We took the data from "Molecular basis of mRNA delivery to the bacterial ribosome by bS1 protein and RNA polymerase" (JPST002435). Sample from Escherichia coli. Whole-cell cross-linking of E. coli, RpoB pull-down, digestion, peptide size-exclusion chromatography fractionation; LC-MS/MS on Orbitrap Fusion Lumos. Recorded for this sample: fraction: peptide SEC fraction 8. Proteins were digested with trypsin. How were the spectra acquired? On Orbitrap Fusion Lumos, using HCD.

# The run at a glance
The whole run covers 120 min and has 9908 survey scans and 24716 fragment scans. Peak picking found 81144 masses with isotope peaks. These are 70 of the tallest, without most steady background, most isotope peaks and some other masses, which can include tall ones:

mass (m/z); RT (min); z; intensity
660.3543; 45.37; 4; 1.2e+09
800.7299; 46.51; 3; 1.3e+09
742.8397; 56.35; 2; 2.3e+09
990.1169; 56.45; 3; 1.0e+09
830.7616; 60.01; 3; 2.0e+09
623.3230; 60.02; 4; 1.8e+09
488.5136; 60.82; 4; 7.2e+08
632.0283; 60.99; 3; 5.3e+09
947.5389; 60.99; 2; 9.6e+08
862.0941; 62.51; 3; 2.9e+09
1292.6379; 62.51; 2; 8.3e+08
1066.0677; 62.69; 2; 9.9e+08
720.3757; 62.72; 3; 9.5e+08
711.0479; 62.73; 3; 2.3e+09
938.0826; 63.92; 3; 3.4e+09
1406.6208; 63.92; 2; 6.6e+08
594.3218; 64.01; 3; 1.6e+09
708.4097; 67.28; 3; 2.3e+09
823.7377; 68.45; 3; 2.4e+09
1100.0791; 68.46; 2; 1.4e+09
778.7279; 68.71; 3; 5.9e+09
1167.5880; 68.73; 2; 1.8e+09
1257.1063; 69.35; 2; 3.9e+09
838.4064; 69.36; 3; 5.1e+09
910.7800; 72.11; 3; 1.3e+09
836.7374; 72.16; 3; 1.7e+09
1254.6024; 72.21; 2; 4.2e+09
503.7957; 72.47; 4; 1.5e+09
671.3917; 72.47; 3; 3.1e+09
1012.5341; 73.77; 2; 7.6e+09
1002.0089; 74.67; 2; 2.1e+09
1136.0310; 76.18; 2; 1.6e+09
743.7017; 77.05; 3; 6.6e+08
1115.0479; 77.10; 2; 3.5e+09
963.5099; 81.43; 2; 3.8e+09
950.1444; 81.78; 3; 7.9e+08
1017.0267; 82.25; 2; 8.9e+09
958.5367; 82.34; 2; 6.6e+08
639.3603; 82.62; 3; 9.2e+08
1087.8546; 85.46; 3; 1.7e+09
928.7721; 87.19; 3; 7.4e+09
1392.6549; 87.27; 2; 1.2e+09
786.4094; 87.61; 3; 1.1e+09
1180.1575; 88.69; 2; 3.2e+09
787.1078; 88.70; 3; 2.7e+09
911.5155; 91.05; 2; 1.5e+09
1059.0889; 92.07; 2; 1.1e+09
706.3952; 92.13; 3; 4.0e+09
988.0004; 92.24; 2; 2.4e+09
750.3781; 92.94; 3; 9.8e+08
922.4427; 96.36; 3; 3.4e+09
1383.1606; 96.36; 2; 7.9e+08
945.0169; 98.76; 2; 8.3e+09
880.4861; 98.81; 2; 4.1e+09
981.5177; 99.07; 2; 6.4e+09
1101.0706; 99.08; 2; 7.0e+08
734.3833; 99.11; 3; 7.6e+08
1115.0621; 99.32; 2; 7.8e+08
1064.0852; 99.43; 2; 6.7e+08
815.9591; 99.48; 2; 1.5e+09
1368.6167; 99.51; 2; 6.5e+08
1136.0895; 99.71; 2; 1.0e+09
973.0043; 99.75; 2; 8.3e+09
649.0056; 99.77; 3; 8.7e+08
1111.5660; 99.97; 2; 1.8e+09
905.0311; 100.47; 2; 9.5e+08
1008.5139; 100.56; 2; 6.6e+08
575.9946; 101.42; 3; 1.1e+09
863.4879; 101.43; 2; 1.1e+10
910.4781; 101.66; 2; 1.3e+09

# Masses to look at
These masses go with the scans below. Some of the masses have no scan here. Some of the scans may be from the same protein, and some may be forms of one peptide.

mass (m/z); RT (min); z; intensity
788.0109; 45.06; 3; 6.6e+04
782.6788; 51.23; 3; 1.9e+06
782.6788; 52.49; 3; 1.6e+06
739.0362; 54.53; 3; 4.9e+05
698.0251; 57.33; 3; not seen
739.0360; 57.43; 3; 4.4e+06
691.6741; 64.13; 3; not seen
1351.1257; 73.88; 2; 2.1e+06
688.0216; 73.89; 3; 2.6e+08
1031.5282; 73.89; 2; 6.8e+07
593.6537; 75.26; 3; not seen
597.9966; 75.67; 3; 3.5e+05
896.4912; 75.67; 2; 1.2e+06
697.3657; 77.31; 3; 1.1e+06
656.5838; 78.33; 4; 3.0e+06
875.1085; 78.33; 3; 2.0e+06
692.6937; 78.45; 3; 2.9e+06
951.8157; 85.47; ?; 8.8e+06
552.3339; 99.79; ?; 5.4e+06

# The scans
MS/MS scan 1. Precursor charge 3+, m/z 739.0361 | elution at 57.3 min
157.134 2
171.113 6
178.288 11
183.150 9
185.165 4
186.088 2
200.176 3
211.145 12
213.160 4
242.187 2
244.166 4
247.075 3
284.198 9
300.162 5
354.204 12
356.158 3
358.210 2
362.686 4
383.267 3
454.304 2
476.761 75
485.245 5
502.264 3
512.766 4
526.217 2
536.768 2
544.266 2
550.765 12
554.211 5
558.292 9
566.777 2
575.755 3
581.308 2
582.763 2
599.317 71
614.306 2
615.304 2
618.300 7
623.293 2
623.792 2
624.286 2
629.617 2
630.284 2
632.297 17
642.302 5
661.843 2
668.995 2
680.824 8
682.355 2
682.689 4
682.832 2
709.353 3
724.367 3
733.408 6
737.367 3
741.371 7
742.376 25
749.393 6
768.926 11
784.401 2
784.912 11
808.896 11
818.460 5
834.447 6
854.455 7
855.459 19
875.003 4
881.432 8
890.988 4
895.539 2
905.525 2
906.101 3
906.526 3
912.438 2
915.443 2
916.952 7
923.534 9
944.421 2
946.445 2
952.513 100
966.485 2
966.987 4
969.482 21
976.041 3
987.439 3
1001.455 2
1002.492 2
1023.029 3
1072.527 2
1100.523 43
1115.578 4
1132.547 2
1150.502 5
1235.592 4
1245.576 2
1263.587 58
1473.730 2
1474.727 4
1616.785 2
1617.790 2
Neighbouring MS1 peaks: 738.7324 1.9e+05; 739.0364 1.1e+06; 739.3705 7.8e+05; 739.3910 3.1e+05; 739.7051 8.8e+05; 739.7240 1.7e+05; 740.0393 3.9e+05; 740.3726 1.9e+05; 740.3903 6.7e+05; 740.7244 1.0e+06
Possible sequences:
* GQYGHVVIDMYPLE[Methyl]PGSNPK (0.90)
Protein: Elongation factor G (fusA, P0A6N0)
Identified fragments:
| m/z | ion |
|---|---|
| 183.150 | int PL-CO |
| 185.165 | int VI-CO |
| 186.088 | b2 |
| 211.145 | int PL |
| 213.160 | int VI |
| 244.166 | y2 |
| 247.075 | int DM |
| 300.162 | y6++ |
| 354.204 | int PLE[Methyl] |
| 356.158 | int PGSN |
| 358.210 | y3 |
| 362.686 | y7-H2O++ |
| 476.761 | y9++ |
| 485.245 | b9++ |
| 502.264 | y5 |
| 550.765 | b10++ |
| 558.292 | y10++ |
| 581.308 | y6-H2O |
| 599.317 | y6 |
| 614.306 | a6 |
| 615.304 | y11-NH3++ |
| 623.293 | b11-H2O++ |
| 623.792 | b11-H2O++ isotope |
| 624.286 | b6-H2O |
| 632.297 | b11++ |
| 642.302 | b6 |
| 680.824 | b12++ |
| 724.367 | y7-H2O |
| 737.367 | b13++ |
| 741.371 | b7 |
| 742.376 | y7 |
| 808.896 | b14++ |
| 854.455 | b8 |
| 855.459 | y8 |
| 952.513 | y9 |
| 969.482 | b9 |
| 1072.527 | a10 |
| 1100.523 | b10 |
| 1115.578 | y10 |
| 1235.592 | a11 |
| 1245.576 | b11-H2O |
| 1263.587 | b11 |
| 1473.730 | b13 |
| 1474.727 | y13 |
| 1616.785 | b14 |
| 1617.790 | b14 isotope |

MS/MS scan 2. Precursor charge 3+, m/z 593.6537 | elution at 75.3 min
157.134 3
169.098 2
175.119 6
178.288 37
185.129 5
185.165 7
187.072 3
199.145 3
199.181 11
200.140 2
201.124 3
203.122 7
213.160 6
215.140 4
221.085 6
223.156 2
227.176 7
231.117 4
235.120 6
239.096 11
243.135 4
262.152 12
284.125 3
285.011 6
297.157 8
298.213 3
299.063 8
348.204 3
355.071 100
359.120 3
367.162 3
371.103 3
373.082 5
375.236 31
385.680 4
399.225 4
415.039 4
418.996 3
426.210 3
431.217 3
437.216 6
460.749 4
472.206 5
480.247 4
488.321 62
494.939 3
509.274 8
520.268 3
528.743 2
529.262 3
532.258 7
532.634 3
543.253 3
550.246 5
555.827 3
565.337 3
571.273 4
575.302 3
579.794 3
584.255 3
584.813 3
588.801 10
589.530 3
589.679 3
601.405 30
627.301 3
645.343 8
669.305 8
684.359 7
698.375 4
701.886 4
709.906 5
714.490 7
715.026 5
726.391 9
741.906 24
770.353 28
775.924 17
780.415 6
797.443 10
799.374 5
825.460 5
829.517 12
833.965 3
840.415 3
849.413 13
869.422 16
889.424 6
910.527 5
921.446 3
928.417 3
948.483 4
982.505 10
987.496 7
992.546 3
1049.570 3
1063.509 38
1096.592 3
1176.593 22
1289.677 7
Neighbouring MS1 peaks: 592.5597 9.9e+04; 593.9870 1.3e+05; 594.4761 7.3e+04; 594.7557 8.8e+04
Possible sequences:
* VLN[Deamidated]NEIILVTC[Carbamidomethyl]GSAFK (0.50)
* VLNN[Deamidated]EIILVTC[Carbamidomethyl]GSAFK (0.45)
Localization is not certain.
Protein: Elongation factor G (fusA, P0A6N0)
Identified fragments for the leading candidate:
| m/z | ion |
|---|---|
| 185.165 | a2 |
| 213.160 | b2 |
| 385.680 | y7++ |
| 426.210 | y8-H2O++ |
| 509.274 | y5 |
| 571.273 | b5 |
| 669.305 | y6 |
| 684.359 | b6 |
| 726.391 | y13++ |
| 770.353 | y7 |
| 780.415 | b7-NH3 |
| 797.443 | b7 |
| 869.422 | y8 |
| 910.527 | b8 |
| 982.505 | y9 |

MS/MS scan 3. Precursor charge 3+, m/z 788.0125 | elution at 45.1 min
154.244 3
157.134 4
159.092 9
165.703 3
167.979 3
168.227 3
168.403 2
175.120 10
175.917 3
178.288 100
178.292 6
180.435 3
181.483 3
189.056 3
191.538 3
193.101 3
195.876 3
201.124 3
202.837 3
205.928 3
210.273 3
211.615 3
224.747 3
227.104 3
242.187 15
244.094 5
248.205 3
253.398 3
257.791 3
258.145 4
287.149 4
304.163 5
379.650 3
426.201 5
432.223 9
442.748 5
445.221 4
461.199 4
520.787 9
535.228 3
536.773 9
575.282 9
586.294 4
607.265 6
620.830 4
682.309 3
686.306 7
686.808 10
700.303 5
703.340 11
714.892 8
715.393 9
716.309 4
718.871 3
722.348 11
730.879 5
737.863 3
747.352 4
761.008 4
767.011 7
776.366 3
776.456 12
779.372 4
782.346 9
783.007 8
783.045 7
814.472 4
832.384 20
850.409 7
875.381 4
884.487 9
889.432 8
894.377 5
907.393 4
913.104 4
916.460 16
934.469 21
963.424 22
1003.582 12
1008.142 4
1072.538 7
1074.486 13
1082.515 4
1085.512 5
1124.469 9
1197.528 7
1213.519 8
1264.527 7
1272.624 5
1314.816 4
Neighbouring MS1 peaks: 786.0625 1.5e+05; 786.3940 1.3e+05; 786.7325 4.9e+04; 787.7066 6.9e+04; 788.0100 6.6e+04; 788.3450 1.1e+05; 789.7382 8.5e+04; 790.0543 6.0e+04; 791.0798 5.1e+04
Possible sequences:
* IGEVHDGAATM[Oxidation]DWMEQE[Methyl]QER (0.90)
Protein: Elongation factor G (fusA, P0A6N0)
Identified fragments:
| m/z | ion |
|---|---|
| 159.092 | W immonium |
| 175.120 | y1 |
| 244.094 | int DGA |
| 304.163 | y2 |
| 432.223 | y3 |
| 575.282 | y4 |
| 607.265 | b12++ |
| 700.303 | b13++ |
| 703.340 | y5 |
| 779.372 | b8 |
| 832.384 | y6 |
| 850.409 | b9 |
| 894.377 | b16++ |
| 963.424 | y7 |
| 1213.519 | b12 |
| 1264.527 | y9 |

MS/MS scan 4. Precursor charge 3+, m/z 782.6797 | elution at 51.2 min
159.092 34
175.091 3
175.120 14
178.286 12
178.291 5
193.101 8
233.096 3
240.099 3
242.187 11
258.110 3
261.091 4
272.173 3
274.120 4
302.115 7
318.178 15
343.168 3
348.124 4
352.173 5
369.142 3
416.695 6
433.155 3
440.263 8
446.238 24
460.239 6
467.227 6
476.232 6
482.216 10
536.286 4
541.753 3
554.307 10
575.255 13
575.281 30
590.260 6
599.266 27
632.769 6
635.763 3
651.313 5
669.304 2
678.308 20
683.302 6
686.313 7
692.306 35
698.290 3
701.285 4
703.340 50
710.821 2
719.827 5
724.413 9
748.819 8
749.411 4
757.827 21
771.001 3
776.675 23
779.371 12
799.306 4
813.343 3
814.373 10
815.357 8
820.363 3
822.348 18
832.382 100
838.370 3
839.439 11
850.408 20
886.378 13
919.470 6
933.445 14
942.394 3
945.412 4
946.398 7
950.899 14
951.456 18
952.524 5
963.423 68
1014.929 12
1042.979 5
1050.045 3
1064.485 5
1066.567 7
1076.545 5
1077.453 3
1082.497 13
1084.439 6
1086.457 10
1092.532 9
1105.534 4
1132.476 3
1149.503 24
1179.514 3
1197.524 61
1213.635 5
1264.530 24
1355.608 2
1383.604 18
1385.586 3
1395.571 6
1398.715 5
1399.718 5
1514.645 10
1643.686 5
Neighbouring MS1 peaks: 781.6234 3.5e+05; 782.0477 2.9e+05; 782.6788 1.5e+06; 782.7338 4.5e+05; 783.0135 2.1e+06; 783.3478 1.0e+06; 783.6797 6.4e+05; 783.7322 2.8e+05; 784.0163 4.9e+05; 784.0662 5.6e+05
Relative to scan 3, the neutral mass is about 16.00 Da lighter. Shared peaks include that scan's b8, b9, y1, y4, y5, y6, y7 and y9. Shifted by that mass, divided by the ion's charge: scan 3's b12 to 1197.524, b12++ to 599.266, b13++ to 692.306, b16++ to 886.378.
Possible sequences:
* IGEVHDGAATMDWMEQEQE[Methyl]R (0.90)
Protein: Elongation factor G (fusA, P0A6N0)
Identified fragments:
| m/z | ion |
|---|---|
| 159.092 | W immonium |
| 175.120 | y1 |
| 233.096 | int TM |
| 240.099 | int EQ-H2O |
| 258.110 | int EQ |
| 261.091 | int ME |
| 274.120 | int DW-CO |
| 302.115 | int DW |
| 318.178 | y2 |
| 343.168 | y5-H2O++ |
| 348.124 | int TMD |
| 352.173 | y5++ |
| 416.695 | y6++ |
| 433.155 | int MDW |
| 446.238 | y3 |
| 467.227 | b10-H2O++ |
| 476.232 | b10++ |
| 482.216 | y7++ |
| 536.286 | b5 |
| 541.753 | b11++ |
| 575.255 | y8++ |
| 575.281 | y4 |
| 590.260 | b12-H2O++ |
| 599.266 | b12++ |
| 632.769 | y9++ |
| 651.313 | b6 |
| 683.302 | b13-H2O++ |
| 686.313 | y5-NH3 |
| 692.306 | b13++ |
| 698.290 | y10++ |
| 703.340 | y5 |
| 748.819 | y11++ |
| 757.827 | b14++ |
| 776.675 | precursor-H2O+++ |
| 779.371 | b8 |
| 813.343 | b15-H2O++ |
| 814.373 | y6-H2O |
| 815.357 | y6-NH3 |
| 822.348 | b15++ |
| 832.382 | y6 |
| 850.408 | b9 |
| 886.378 | b16++ |
| 933.445 | b10-H2O |
| 942.394 | b17-NH3++ |
| 945.412 | y7-H2O |
| 946.398 | y7-NH3 |
| 950.899 | b17++ |
| 951.456 | b10 |
| 963.423 | y7 |
| 1014.929 | b18++ |
| 1064.485 | b11-H2O |
| 1077.453 | b19-H2O++ |
| 1082.497 | b11 |
| 1086.457 | b19++ |
| 1132.476 | y8-NH3 |
| 1149.503 | y8 |
| 1179.514 | b12-H2O |
| 1197.524 | b12 |
| 1264.530 | y9 |
| 1355.608 | a13 |
| 1383.604 | b13 |
| 1395.571 | y10 |
| 1514.645 | b14 |
| 1643.686 | b15 |

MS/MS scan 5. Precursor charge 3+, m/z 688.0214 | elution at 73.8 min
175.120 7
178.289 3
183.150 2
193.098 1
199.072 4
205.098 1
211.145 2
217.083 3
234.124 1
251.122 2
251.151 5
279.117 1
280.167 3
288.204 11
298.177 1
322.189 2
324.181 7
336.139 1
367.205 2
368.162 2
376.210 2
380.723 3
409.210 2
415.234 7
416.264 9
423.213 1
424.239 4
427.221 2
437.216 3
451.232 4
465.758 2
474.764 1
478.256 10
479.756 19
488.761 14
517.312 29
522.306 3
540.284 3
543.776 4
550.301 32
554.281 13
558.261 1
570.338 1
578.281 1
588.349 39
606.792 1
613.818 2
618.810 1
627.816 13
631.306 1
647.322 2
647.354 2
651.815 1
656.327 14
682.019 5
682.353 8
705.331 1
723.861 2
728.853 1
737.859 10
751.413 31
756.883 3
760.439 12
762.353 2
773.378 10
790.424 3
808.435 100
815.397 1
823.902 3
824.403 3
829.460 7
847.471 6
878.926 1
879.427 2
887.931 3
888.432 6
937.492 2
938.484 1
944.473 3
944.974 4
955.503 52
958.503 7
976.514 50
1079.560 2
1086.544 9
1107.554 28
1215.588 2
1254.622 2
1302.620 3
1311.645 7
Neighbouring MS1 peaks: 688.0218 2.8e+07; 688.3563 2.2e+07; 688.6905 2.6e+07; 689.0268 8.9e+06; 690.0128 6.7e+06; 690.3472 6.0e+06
Possible sequences:
* IHAEVPLSEMFGYATQLR (0.99)
Protein: Elongation factor G (fusA, P0A6N0)
Identified fragments:
| m/z | ion |
|---|---|
| 175.120 | y1 |
| 183.150 | int PL-CO |
| 199.072 | int SE-H2O |
| 205.098 | int FG |
| 211.145 | int PL |
| 217.083 | int SE |
| 251.122 | int MF-CO |
| 251.151 | b2 |
| 279.117 | int MF |
| 280.167 | int PLS-H2O |
| 288.204 | y2 |
| 298.177 | int PLS |
| 322.189 | b3 |
| 324.181 | b6++ |
| 336.139 | int MFG |
| 367.205 | y6-H2O++ |
| 368.162 | int FGY |
| 376.210 | y6++ |
| 380.723 | b7++ |
| 415.234 | b8-H2O++ |
| 416.264 | y3 |
| 424.239 | b8++ |
| 427.221 | int PLSE |
| 437.216 | int HAEV |
| 451.232 | b4 |
| 478.256 | y8++ |
| 479.756 | b9-H2O++ |
| 488.761 | b9++ |
| 517.312 | y4 |
| 522.306 | a5 |
| 543.776 | y9++ |
| 550.301 | b5 |
| 554.281 | b10++ |
| 558.261 | int PLSEM |
| 570.338 | y5-H2O |
| 588.349 | y5 |
| 618.810 | b11-H2O++ |
| 627.816 | b11++ |
| 647.322 | b12-H2O++ |
| 647.354 | b6 |
| 651.815 | y11++ |
| 656.327 | b12++ |
| 682.019 | precursor-H2O+++ |
| 682.353 | precursor-NH3+++ |
| 705.331 | int PLSEMF |
| 728.853 | b13-H2O++ |
| 737.859 | b13++ |
| 751.413 | y6 |
| 756.883 | y13++ |
| 760.439 | b7 |
| 773.378 | b14++ |
| 790.424 | y7-H2O |
| 808.435 | y7 |
| 823.902 | b15++ |
| 824.403 | b15++ isotope |
| 829.460 | b8-H2O |
| 847.471 | b8 |
| 878.926 | b16-H2O++ |
| 887.931 | b16++ |
| 888.432 | b16++ isotope |
| 937.492 | y8-H2O |
| 938.484 | y8-NH3 |
| 944.473 | b17++ |
| 944.974 | b17++ isotope |
| 955.503 | y8 |
| 958.503 | b9-H2O |
| 976.514 | b9 |
| 1079.560 | a10 |
| 1086.544 | y9 |
| 1107.554 | b10 |
| 1215.588 | y10 |
| 1254.622 | b11 |
| 1302.620 | y11 |
| 1311.645 | b12 |

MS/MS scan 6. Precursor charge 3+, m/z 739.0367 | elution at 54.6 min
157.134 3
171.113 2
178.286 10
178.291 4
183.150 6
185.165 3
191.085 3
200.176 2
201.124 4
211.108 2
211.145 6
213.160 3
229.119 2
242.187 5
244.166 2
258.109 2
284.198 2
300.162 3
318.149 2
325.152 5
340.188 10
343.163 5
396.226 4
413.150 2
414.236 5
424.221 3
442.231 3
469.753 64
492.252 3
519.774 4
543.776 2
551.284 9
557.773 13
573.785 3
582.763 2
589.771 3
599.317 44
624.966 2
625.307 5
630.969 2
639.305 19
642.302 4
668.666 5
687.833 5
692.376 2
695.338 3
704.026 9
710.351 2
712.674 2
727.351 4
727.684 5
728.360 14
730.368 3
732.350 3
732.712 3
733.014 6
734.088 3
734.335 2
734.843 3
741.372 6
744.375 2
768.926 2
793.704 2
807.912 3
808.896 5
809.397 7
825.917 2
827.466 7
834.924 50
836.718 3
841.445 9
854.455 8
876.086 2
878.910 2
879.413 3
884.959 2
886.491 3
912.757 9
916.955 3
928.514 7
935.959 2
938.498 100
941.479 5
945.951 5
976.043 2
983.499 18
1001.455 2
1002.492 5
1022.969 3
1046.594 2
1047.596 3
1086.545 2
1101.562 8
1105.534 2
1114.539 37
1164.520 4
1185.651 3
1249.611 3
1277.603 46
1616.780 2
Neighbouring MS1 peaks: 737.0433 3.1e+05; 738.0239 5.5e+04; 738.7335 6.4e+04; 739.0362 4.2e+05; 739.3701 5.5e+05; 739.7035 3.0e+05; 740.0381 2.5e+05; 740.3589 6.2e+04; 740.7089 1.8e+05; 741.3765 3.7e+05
Possible sequences: unassigned

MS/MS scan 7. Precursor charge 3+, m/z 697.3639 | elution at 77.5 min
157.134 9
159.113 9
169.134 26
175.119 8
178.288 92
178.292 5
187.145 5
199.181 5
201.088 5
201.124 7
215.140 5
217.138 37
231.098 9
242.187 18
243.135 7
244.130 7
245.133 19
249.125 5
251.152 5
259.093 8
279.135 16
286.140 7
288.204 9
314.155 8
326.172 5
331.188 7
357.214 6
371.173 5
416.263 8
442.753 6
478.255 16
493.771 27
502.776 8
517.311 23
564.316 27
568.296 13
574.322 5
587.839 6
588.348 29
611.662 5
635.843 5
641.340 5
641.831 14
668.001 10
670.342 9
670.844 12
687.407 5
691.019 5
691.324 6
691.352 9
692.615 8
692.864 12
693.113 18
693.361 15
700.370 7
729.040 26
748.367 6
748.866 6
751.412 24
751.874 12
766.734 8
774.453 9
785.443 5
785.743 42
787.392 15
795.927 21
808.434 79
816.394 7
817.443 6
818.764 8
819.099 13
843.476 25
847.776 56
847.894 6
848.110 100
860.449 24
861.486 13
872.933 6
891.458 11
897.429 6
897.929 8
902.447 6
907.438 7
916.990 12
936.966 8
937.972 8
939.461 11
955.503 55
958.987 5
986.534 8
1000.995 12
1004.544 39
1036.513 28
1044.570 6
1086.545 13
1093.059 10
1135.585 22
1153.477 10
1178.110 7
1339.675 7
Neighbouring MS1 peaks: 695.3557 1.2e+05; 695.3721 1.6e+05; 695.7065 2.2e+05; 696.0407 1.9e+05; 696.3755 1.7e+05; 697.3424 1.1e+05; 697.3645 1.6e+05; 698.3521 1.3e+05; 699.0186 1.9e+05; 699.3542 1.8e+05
Compared with scan 5, this peptide measures about 28.03 Da heavier. The peaks in common include scan 5's y3, y4, y5, y6, y7, y8, y8++ and y9. Shifted by that mass, divided by the ion's charge: scan 5's b9 to 1004.544, b9++ to 502.776, b10 to 1135.585, b10++ to 568.296, b11++ to 641.831.
Possible sequences:
* IHAE[Methyl]VPLSE[Methyl]MFGYATQLR (0.85)
* other (0.15)
Protein: Elongation factor G (fusA, P0A6N0)
Identified fragments:
| m/z | ion |
|---|---|
| 175.119 | y1 |
| 251.152 | b2 |
| 288.204 | y2 |
| 331.188 | b6++ |
| 416.263 | y3 |
| 478.255 | y8++ |
| 493.771 | b9-H2O++ |
| 502.776 | b9++ |
| 517.311 | y4 |
| 564.316 | b5 |
| 568.296 | b10++ |
| 588.348 | y5 |
| 641.831 | b11++ |
| 670.342 | b12++ |
| 670.844 | b12++ isotope |
| 751.412 | y6 |
| 751.874 | b13++ |
| 774.453 | b7 |
| 787.392 | b14++ |
| 808.434 | y7 |
| 843.476 | b8-H2O |
| 861.486 | b8 |
| 955.503 | y8 |
| 986.534 | b9-H2O |
| 1004.544 | b9 |
| 1086.545 | y9 |
| 1135.585 | b10 |
| 1339.675 | b12 |

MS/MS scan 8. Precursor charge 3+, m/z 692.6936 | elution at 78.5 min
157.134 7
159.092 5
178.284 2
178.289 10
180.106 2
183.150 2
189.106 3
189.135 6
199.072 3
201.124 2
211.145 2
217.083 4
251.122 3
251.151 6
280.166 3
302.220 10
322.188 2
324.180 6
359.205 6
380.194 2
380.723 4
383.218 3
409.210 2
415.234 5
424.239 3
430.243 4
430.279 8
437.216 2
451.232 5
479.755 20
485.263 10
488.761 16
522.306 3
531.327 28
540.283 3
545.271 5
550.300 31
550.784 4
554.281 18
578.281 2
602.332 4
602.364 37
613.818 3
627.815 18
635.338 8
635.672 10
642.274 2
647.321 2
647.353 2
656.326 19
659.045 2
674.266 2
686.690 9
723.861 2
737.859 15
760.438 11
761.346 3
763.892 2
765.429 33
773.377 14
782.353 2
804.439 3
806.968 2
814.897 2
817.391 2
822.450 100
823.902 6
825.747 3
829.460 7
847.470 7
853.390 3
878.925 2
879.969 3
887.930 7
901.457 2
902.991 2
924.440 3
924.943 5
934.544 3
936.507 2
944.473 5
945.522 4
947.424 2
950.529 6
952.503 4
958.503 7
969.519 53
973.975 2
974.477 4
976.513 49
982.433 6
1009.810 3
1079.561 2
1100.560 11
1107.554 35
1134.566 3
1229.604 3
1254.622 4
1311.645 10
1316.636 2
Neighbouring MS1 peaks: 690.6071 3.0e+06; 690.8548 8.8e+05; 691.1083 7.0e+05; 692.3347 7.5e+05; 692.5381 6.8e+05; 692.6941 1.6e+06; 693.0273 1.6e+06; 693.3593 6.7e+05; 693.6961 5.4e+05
Compared with scan 7, the neutral mass is about 14.01 Da lighter. The peaks in common include that scan's b2. Shifted by that mass, divided by the ion's charge: that scan's b5 to 550.300, b6++ to 324.180, b7 to 760.438, b8 to 847.470.
Possible sequences:
* IHAEVPLSEMFGYATQLR[Methyl] (0.90)
Protein: Elongation factor G (fusA, P0A6N0)
Identified fragments:
| m/z | ion |
|---|---|
| 183.150 | int PL-CO |
| 189.135 | y1 |
| 199.072 | int SE-H2O |
| 201.124 | int LS |
| 211.145 | int PL |
| 217.083 | int SE |
| 251.151 | b2 |
| 302.220 | y2 |
| 322.188 | b3 |
| 324.180 | b6++ |
| 380.723 | b7++ |
| 383.218 | y6++ |
| 415.234 | b8-H2O++ |
| 424.239 | b8++ |
| 430.279 | y3 |
| 437.216 | int HAEV |
| 451.232 | b4 |
| 479.755 | b9-H2O++ |
| 485.263 | y8++ |
| 488.761 | b9++ |
| 522.306 | a5 |
| 531.327 | y4 |
| 545.271 | b10-H2O++ |
| 550.300 | b5 |
| 550.784 | y9++ |
| 554.281 | b10++ |
| 602.364 | y5 |
| 627.815 | b11++ |
| 647.321 | b12-H2O++ |
| 647.353 | b6 |
| 656.326 | b12++ |
| 686.690 | precursor-H2O+++ |
| 737.859 | b13++ |
| 760.438 | b7 |
| 763.892 | y13++ |
| 765.429 | y6 |
| 773.377 | b14++ |
| 804.439 | y7-H2O |
| 814.897 | b15-H2O++ |
| 822.450 | y7 |
| 823.902 | b15++ |
| 829.460 | b8-H2O |
| 847.470 | b8 |
| 878.925 | b16-H2O++ |
| 887.930 | b16++ |
| 944.473 | b17++ |
| 958.503 | b9-H2O |
| 969.519 | y8 |
| 976.513 | b9 |
| 1079.561 | a10 |
| 1100.560 | y9 |
| 1107.554 | b10 |
| 1229.604 | y10 |
| 1254.622 | b11 |
| 1311.645 | b12 |
| 1316.636 | y11 |

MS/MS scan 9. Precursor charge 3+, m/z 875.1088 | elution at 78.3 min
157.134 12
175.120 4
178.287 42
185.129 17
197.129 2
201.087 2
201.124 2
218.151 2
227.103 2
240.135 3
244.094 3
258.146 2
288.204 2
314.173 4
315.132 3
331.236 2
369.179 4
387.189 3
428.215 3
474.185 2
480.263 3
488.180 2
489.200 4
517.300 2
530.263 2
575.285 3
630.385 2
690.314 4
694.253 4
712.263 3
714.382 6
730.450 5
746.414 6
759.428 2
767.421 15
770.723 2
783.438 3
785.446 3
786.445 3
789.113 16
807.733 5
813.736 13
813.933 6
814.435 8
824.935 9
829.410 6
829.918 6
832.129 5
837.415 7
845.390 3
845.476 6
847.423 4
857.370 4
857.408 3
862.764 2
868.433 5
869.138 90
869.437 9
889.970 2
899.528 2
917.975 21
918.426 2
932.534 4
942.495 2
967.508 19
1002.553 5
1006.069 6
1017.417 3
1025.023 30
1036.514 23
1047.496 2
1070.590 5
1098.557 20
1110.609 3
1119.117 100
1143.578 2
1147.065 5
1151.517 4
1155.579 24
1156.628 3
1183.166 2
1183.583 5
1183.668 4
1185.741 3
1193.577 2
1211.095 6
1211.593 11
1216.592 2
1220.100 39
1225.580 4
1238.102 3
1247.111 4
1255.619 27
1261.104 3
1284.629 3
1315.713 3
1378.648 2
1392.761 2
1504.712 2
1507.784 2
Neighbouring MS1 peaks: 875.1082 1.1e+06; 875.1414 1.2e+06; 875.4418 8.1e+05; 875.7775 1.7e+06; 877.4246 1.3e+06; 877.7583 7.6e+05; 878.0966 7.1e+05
Possible sequences:
* IAENFDVWDFRLDKDELGEIAK (0.99)
Protein: Methylglyoxal reductase DkgA (dkgA, Q8XBT6)
Identified fragments:
| m/z | ion |
|---|---|
| 157.134 | a2 |
| 185.129 | b2 |
| 201.124 | y2-NH3 |
| 218.151 | y2 |
| 314.173 | b3 |
| 315.132 | int AEN |
| 331.236 | y3 |
| 428.215 | b4 |
| 517.300 | y5 |
| 575.285 | b5 |
| 630.385 | y6 |
| 690.314 | b6 |
| 759.428 | y7 |
| 767.421 | y13++ |
| 770.723 | y19+++ |
| 813.736 | y20+++ |
| 824.935 | y14++ |
| 837.415 | y21+++ |
| 869.437 | precursor-NH3+++ |
| 917.975 | y15++ |
| 967.508 | y16++ |
| 1002.553 | y9 |
| 1025.023 | y17++ |
| 1098.557 | y18++ |
| 1147.065 | y19-NH3++ |
| 1155.579 | y19++ |
| 1211.095 | y20-H2O++ |
| 1211.593 | y20-NH3++ |
| 1220.100 | y20++ |
| 1247.111 | y21-NH3++ |
| 1255.619 | y21++ |

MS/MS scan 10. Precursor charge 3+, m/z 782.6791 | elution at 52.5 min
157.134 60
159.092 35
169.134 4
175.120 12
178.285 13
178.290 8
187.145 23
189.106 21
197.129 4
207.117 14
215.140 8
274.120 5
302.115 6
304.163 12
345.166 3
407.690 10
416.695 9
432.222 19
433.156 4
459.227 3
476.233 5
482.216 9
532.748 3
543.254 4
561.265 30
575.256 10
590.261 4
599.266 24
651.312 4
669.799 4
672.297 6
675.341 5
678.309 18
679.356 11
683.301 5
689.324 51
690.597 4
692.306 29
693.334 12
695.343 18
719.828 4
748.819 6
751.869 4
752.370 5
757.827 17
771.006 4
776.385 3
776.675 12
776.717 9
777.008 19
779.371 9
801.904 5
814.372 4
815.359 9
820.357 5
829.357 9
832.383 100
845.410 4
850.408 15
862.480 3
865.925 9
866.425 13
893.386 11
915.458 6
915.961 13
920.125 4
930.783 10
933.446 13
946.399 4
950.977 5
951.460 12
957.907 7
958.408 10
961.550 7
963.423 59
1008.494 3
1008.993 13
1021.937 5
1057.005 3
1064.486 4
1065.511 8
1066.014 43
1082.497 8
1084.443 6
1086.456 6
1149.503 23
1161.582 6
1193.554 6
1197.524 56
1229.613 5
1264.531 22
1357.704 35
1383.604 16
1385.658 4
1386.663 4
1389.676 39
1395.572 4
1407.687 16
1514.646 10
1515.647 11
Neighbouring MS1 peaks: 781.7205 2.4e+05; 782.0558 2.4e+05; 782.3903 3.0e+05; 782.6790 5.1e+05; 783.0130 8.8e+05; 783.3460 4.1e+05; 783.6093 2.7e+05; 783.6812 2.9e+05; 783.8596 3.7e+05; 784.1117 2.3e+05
The same precursor as scan 4. A modification may sit on another residue here, which would move the fragments between the two sites. The peaks in common include scan 4's y6++, y7, y7++, y8, y8++, y9, y10 and y11++.
Possible sequences:
* IGEVHDGAATMDWME[Methyl]QEQER (0.90)
Protein: Elongation factor G (fusA, P0A6N0)
Identified fragments:
| m/z | ion |
|---|---|
| 159.092 | W immonium |
| 175.120 | y1 |
| 274.120 | int DW-CO |
| 302.115 | int DW |
| 304.163 | y2 |
| 345.166 | y5++ |
| 407.690 | y6-H2O++ |
| 416.695 | y6++ |
| 432.222 | y3 |
| 433.156 | int MDW |
| 476.233 | b10++ |
| 482.216 | y7++ |
| 532.748 | b11-H2O++ |
| 543.254 | y4-H2O |
| 561.265 | y4 |
| 575.256 | y8++ |
| 590.261 | b12-H2O++ |
| 599.266 | b12++ |
| 651.312 | b6 |
| 672.297 | y5-NH3 |
| 683.301 | b13-H2O++ |
| 689.324 | y5 |
| 692.306 | b13++ |
| 748.819 | y11++ |
| 757.827 | b14++ |
| 776.675 | precursor-H2O+++ |
| 777.008 | precursor-NH3+++ |
| 779.371 | b8 |
| 814.372 | y6-H2O |
| 815.359 | y6-NH3 |
| 820.357 | b15-H2O++ |
| 829.357 | b15++ |
| 832.383 | y6 |
| 850.408 | b9 |
| 893.386 | b16++ |
| 933.446 | b10-H2O |
| 946.399 | y7-NH3 |
| 951.460 | b10 |
| 957.907 | b17++ |
| 958.408 | b17++ isotope |
| 963.423 | y7 |
| 1021.937 | b18++ |
| 1064.486 | b11-H2O |
| 1082.497 | b11 |
| 1086.456 | b19++ |
| 1149.503 | y8 |
| 1197.524 | b12 |
| 1264.531 | y9 |
| 1383.604 | b13 |
| 1395.572 | y10 |
| 1514.646 | b14 |
| 1515.647 | b14 isotope |

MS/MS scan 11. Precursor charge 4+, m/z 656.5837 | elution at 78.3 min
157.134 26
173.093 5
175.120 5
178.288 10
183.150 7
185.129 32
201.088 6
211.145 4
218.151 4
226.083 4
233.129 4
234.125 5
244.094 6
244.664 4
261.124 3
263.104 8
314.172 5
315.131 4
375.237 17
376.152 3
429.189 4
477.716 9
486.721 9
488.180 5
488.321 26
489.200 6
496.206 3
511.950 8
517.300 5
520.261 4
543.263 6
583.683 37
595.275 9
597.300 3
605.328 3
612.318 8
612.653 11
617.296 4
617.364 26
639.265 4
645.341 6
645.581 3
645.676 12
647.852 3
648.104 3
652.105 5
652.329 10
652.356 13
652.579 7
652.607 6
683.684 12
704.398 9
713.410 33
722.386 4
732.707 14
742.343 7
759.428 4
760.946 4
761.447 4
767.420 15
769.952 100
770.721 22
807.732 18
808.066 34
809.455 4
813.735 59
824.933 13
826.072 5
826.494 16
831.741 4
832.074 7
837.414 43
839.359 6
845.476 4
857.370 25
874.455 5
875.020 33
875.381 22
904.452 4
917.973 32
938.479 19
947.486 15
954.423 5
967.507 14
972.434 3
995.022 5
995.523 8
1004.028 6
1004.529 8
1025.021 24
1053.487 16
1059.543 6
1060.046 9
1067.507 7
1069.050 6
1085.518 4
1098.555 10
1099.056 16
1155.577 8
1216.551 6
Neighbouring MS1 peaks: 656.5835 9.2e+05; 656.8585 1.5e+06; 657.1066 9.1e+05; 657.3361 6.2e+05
Same neutral mass as scan 9, at another charge and at about the same time. Shared peaks include that scan's y15++, y16++, y17++, y18++, y19++, y19+++, y20+++ and y21+++.
Possible sequences:
* IAENFDVWDFRLDKDELGEIAK (0.99)
Protein: Methylglyoxal reductase DkgA (dkgA, Q8XBT6)
Identified fragments:
| m/z | ion |
|---|---|
| 157.134 | a2 |
| 185.129 | b2 |
| 218.151 | y2 |
| 314.172 | b3 |
| 315.131 | int AEN |
| 511.950 | y13+++ |
| 517.300 | y5 |
| 612.318 | y15+++ |
| 612.653 | y15+++ isotope |
| 645.341 | y16+++ |
| 645.676 | y16+++ isotope |
| 652.329 | precursor-NH3++++ |
| 652.579 | precursor-NH3++++ isotope |
| 683.684 | y17+++ |
| 732.707 | y18+++ |
| 759.428 | y7 |
| 767.420 | y13++ |
| 770.721 | y19+++ |
| 813.735 | y20+++ |
| 824.933 | y14++ |
| 837.414 | y21+++ |
| 874.455 | y8 |
| 917.973 | y15++ |
| 967.507 | y16++ |
| 1025.021 | y17++ |
| 1098.555 | y18++ |
| 1099.056 | y18++ isotope |
| 1155.577 | y19++ |
Likely interfering peptide: EEKPEFDPILLRPVDDLELTVR (4+, m/z 656.61): y1 175.120, y3 375.237, y4 488.321, y5 617.364, y7 845.476, b7 875.381, b8 972.434, b9 1085.518

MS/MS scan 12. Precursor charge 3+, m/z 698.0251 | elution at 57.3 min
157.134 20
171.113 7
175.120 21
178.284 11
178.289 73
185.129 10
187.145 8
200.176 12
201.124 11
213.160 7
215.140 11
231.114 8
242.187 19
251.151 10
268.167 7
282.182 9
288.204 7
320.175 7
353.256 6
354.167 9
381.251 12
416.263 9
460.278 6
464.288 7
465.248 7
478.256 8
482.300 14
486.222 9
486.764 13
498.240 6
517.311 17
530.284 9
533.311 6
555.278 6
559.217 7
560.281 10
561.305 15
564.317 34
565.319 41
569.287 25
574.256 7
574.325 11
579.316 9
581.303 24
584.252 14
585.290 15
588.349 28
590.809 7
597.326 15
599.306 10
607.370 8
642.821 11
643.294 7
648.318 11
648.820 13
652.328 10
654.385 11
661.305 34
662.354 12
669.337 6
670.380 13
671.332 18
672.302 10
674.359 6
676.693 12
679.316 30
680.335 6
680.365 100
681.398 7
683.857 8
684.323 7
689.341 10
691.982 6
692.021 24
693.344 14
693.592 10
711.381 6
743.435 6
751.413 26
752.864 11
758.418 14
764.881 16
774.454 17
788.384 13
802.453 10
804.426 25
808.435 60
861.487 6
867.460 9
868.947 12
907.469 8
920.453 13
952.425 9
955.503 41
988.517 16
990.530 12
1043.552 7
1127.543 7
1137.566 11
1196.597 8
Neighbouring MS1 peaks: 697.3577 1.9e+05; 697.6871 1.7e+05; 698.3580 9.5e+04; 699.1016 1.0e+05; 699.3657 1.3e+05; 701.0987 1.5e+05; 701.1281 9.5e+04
Compared with scan 7, the neutral mass is about 1.98 Da heavier. Recurring here: scan 7's y2, y3, y4, y5, y6, y7, y8 and y8++. Moved by the same mass, divided by the ion's charge: scan 7's b10 to 1137.566, b10++ to 569.287, b11++ to 642.821, b12++ to 671.332, b13++ to 752.864.
Possible sequences:
* IHAE[Methyl]VPLSEM[Oxidation]FGYATQLR (0.85)
* other (0.15)
Protein: Elongation factor G (fusA, P0A6N0)
Identified fragments:
| m/z | ion |
|---|---|
| 175.120 | y1 |
| 251.151 | b2 |
| 288.204 | y2 |
| 416.263 | y3 |
| 465.248 | b4 |
| 478.256 | y8++ |
| 486.764 | b9-H2O++ |
| 517.311 | y4 |
| 560.281 | b10-H2O++ |
| 564.317 | b5 |
| 569.287 | b10++ |
| 574.256 | int PLSEM[Oxidation] |
| 588.349 | y5 |
| 642.821 | b11++ |
| 671.332 | b12++ |
| 676.693 | precursor-CH4SO+++ |
| 692.021 | precursor-H2O+++ |
| 751.413 | y6 |
| 752.864 | b13++ |
| 764.881 | y13++ |
| 774.454 | b7 |
| 788.384 | b14++ |
| 808.435 | y7 |
| 861.487 | b8 |
| 955.503 | y8 |
| 990.530 | b9 |
| 1137.566 | b10 |

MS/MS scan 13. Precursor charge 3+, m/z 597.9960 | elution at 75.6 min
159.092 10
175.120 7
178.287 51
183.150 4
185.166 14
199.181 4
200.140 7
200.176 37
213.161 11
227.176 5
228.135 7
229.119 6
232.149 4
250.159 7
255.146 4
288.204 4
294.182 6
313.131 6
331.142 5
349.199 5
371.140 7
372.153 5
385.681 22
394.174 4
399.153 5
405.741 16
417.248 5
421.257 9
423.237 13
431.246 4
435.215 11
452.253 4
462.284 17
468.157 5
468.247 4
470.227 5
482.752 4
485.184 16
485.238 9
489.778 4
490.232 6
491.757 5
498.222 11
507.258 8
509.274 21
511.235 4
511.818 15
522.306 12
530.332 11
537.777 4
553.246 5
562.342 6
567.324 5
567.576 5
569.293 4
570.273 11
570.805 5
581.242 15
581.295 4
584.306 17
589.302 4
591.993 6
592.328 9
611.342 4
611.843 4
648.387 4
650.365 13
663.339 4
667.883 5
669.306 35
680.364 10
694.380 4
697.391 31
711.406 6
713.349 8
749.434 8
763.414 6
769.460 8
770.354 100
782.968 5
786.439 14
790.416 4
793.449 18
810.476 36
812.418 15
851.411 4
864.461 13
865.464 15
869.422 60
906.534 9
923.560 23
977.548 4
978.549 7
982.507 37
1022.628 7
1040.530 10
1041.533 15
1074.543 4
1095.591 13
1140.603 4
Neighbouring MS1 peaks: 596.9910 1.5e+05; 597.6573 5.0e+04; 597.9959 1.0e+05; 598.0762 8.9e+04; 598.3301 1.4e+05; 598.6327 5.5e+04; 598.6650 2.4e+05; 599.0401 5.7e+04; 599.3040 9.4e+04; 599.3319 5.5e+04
Possible sequences:
* VLNNE[Methyl]IILVTC[Carbamidomethyl]GSAFK (0.85)
* other (0.15)
Protein: Elongation factor G (fusA, P0A6N0)
Identified fragments:
| m/z | ion |
|---|---|
| 185.166 | a2 |
| 199.181 | int II-CO |
| 200.140 | int LN-CO |
| 213.161 | b2 |
| 227.176 | int II |
| 228.135 | int LN |
| 294.182 | y2 |
| 372.153 | int NNE[Methyl] |
| 385.681 | y7++ |
| 423.237 | b4-H2O |
| 435.215 | y8++ |
| 452.253 | y4 |
| 482.752 | y9-H2O++ |
| 485.238 | int LNNE[Methyl] |
| 491.757 | y9++ |
| 509.274 | y5 |
| 584.306 | b5 |
| 591.993 | precursor-H2O+++ |
| 592.328 | precursor-H2O+++ isotope |
| 669.306 | y6 |
| 680.364 | b6-NH3 |
| 697.391 | b6 |
| 770.354 | y7 |
| 790.416 | y14++ |
| 793.449 | b7-NH3 |
| 810.476 | b7 |
| 851.411 | y8-H2O |
| 869.422 | y8 |
| 906.534 | b8-NH3 |
| 923.560 | b8 |
| 982.507 | y9 |
| 1022.628 | b9 |
| 1095.591 | y10 |

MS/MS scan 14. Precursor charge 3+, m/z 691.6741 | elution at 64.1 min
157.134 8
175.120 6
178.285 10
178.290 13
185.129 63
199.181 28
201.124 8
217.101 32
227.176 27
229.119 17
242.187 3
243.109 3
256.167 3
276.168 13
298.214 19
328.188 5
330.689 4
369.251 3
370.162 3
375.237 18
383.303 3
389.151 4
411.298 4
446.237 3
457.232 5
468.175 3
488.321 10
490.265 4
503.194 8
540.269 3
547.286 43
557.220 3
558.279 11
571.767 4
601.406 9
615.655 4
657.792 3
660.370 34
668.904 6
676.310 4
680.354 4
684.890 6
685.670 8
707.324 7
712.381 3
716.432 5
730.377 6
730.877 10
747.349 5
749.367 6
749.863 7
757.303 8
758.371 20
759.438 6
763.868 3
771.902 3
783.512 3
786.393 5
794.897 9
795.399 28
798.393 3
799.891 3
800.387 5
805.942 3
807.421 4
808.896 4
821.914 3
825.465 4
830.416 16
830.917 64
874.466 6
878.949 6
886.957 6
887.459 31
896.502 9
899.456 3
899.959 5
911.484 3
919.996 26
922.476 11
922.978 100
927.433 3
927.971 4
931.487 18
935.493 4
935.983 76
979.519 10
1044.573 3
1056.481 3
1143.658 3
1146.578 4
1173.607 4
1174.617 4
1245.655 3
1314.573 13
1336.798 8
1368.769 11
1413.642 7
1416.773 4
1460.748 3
Possible sequences:
* VEVETPE[Methyl]ENTGDVIGDLSR (0.75)
* VEVETPEE[Methyl]NTGDVIGDLSR (0.15)
Localization is not certain.
Protein: Elongation factor G (fusA, P0A6N0)
Identified fragments for the leading candidate:
| m/z | ion |
|---|---|
| 175.120 | y1 |
| 201.124 | a2 |
| 229.119 | b2 |
| 328.188 | b3 |
| 330.689 | y6++ |
| 370.162 | int PE[Methyl]E |
| 375.237 | y3 |
| 457.232 | b4 |
| 490.265 | y4 |
| 540.269 | b5-H2O |
| 547.286 | y5 |
| 558.279 | b5 |
| 660.370 | y6 |
| 685.670 | precursor-H2O+++ |
| 749.367 | y14-H2O++ |
| 749.863 | y14-NH3++ |
| 758.371 | y14++ |
| 759.438 | y7 |
| 798.393 | b7 |
| 799.891 | y15-H2O++ |
| 800.387 | y15-NH3++ |
| 808.896 | y15++ |
| 874.466 | y8 |
| 927.433 | b8 |
| 931.487 | y9 |
| 1146.578 | y11 |
| 1314.573 | b12 |
| 1413.642 | b13 |

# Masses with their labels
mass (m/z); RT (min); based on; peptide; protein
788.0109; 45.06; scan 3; IGEVHDGAATM[Oxidation]DWMEQE[Methyl]QER; fusA
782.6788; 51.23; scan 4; IGEVHDGAATMDWMEQEQE[Methyl]R; fusA
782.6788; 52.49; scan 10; IGEVHDGAATMDWME[Methyl]QEQER; fusA
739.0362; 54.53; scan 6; unknown; -
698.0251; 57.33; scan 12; IHAE[Methyl]VPLSEM[Oxidation]FGYATQLR; fusA
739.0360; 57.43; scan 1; GQYGHVVIDMYPLE[Methyl]PGSNPK; fusA
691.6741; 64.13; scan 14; VEVETPE[Methyl]ENTGDVIGDLSR (site uncertain); fusA
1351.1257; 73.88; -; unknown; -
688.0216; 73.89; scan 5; IHAEVPLSEMFGYATQLR; fusA
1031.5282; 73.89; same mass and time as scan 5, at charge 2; IHAEVPLSEMFGYATQLR; fusA
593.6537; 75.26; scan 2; VLN[Deamidated]NEIILVTC[Carbamidomethyl]GSAFK (site uncertain); fusA
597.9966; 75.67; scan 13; VLNNE[Methyl]IILVTC[Carbamidomethyl]GSAFK; fusA
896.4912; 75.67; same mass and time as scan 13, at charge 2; VLNNE[Methyl]IILVTC[Carbamidomethyl]GSAFK; fusA
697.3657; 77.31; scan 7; IHAE[Methyl]VPLSE[Methyl]MFGYATQLR; fusA
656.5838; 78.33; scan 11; IAENFDVWDFRLDKDELGEIAK; dkgA
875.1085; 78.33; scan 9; IAENFDVWDFRLDKDELGEIAK; dkgA
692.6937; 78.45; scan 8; IHAEVPLSEMFGYATQLR[Methyl]; fusA
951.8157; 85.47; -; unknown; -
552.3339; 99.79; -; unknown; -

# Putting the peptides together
- Scans 1, 2, 3, 4, 5, 7, 8, 10, 12, 13 and 14: 5 peptides of Elongation factor G (fusA, P0A6N0). These scans cover residues 40-59, 256-271, 513-532, 619-637 and 654-671 of its 704 residues.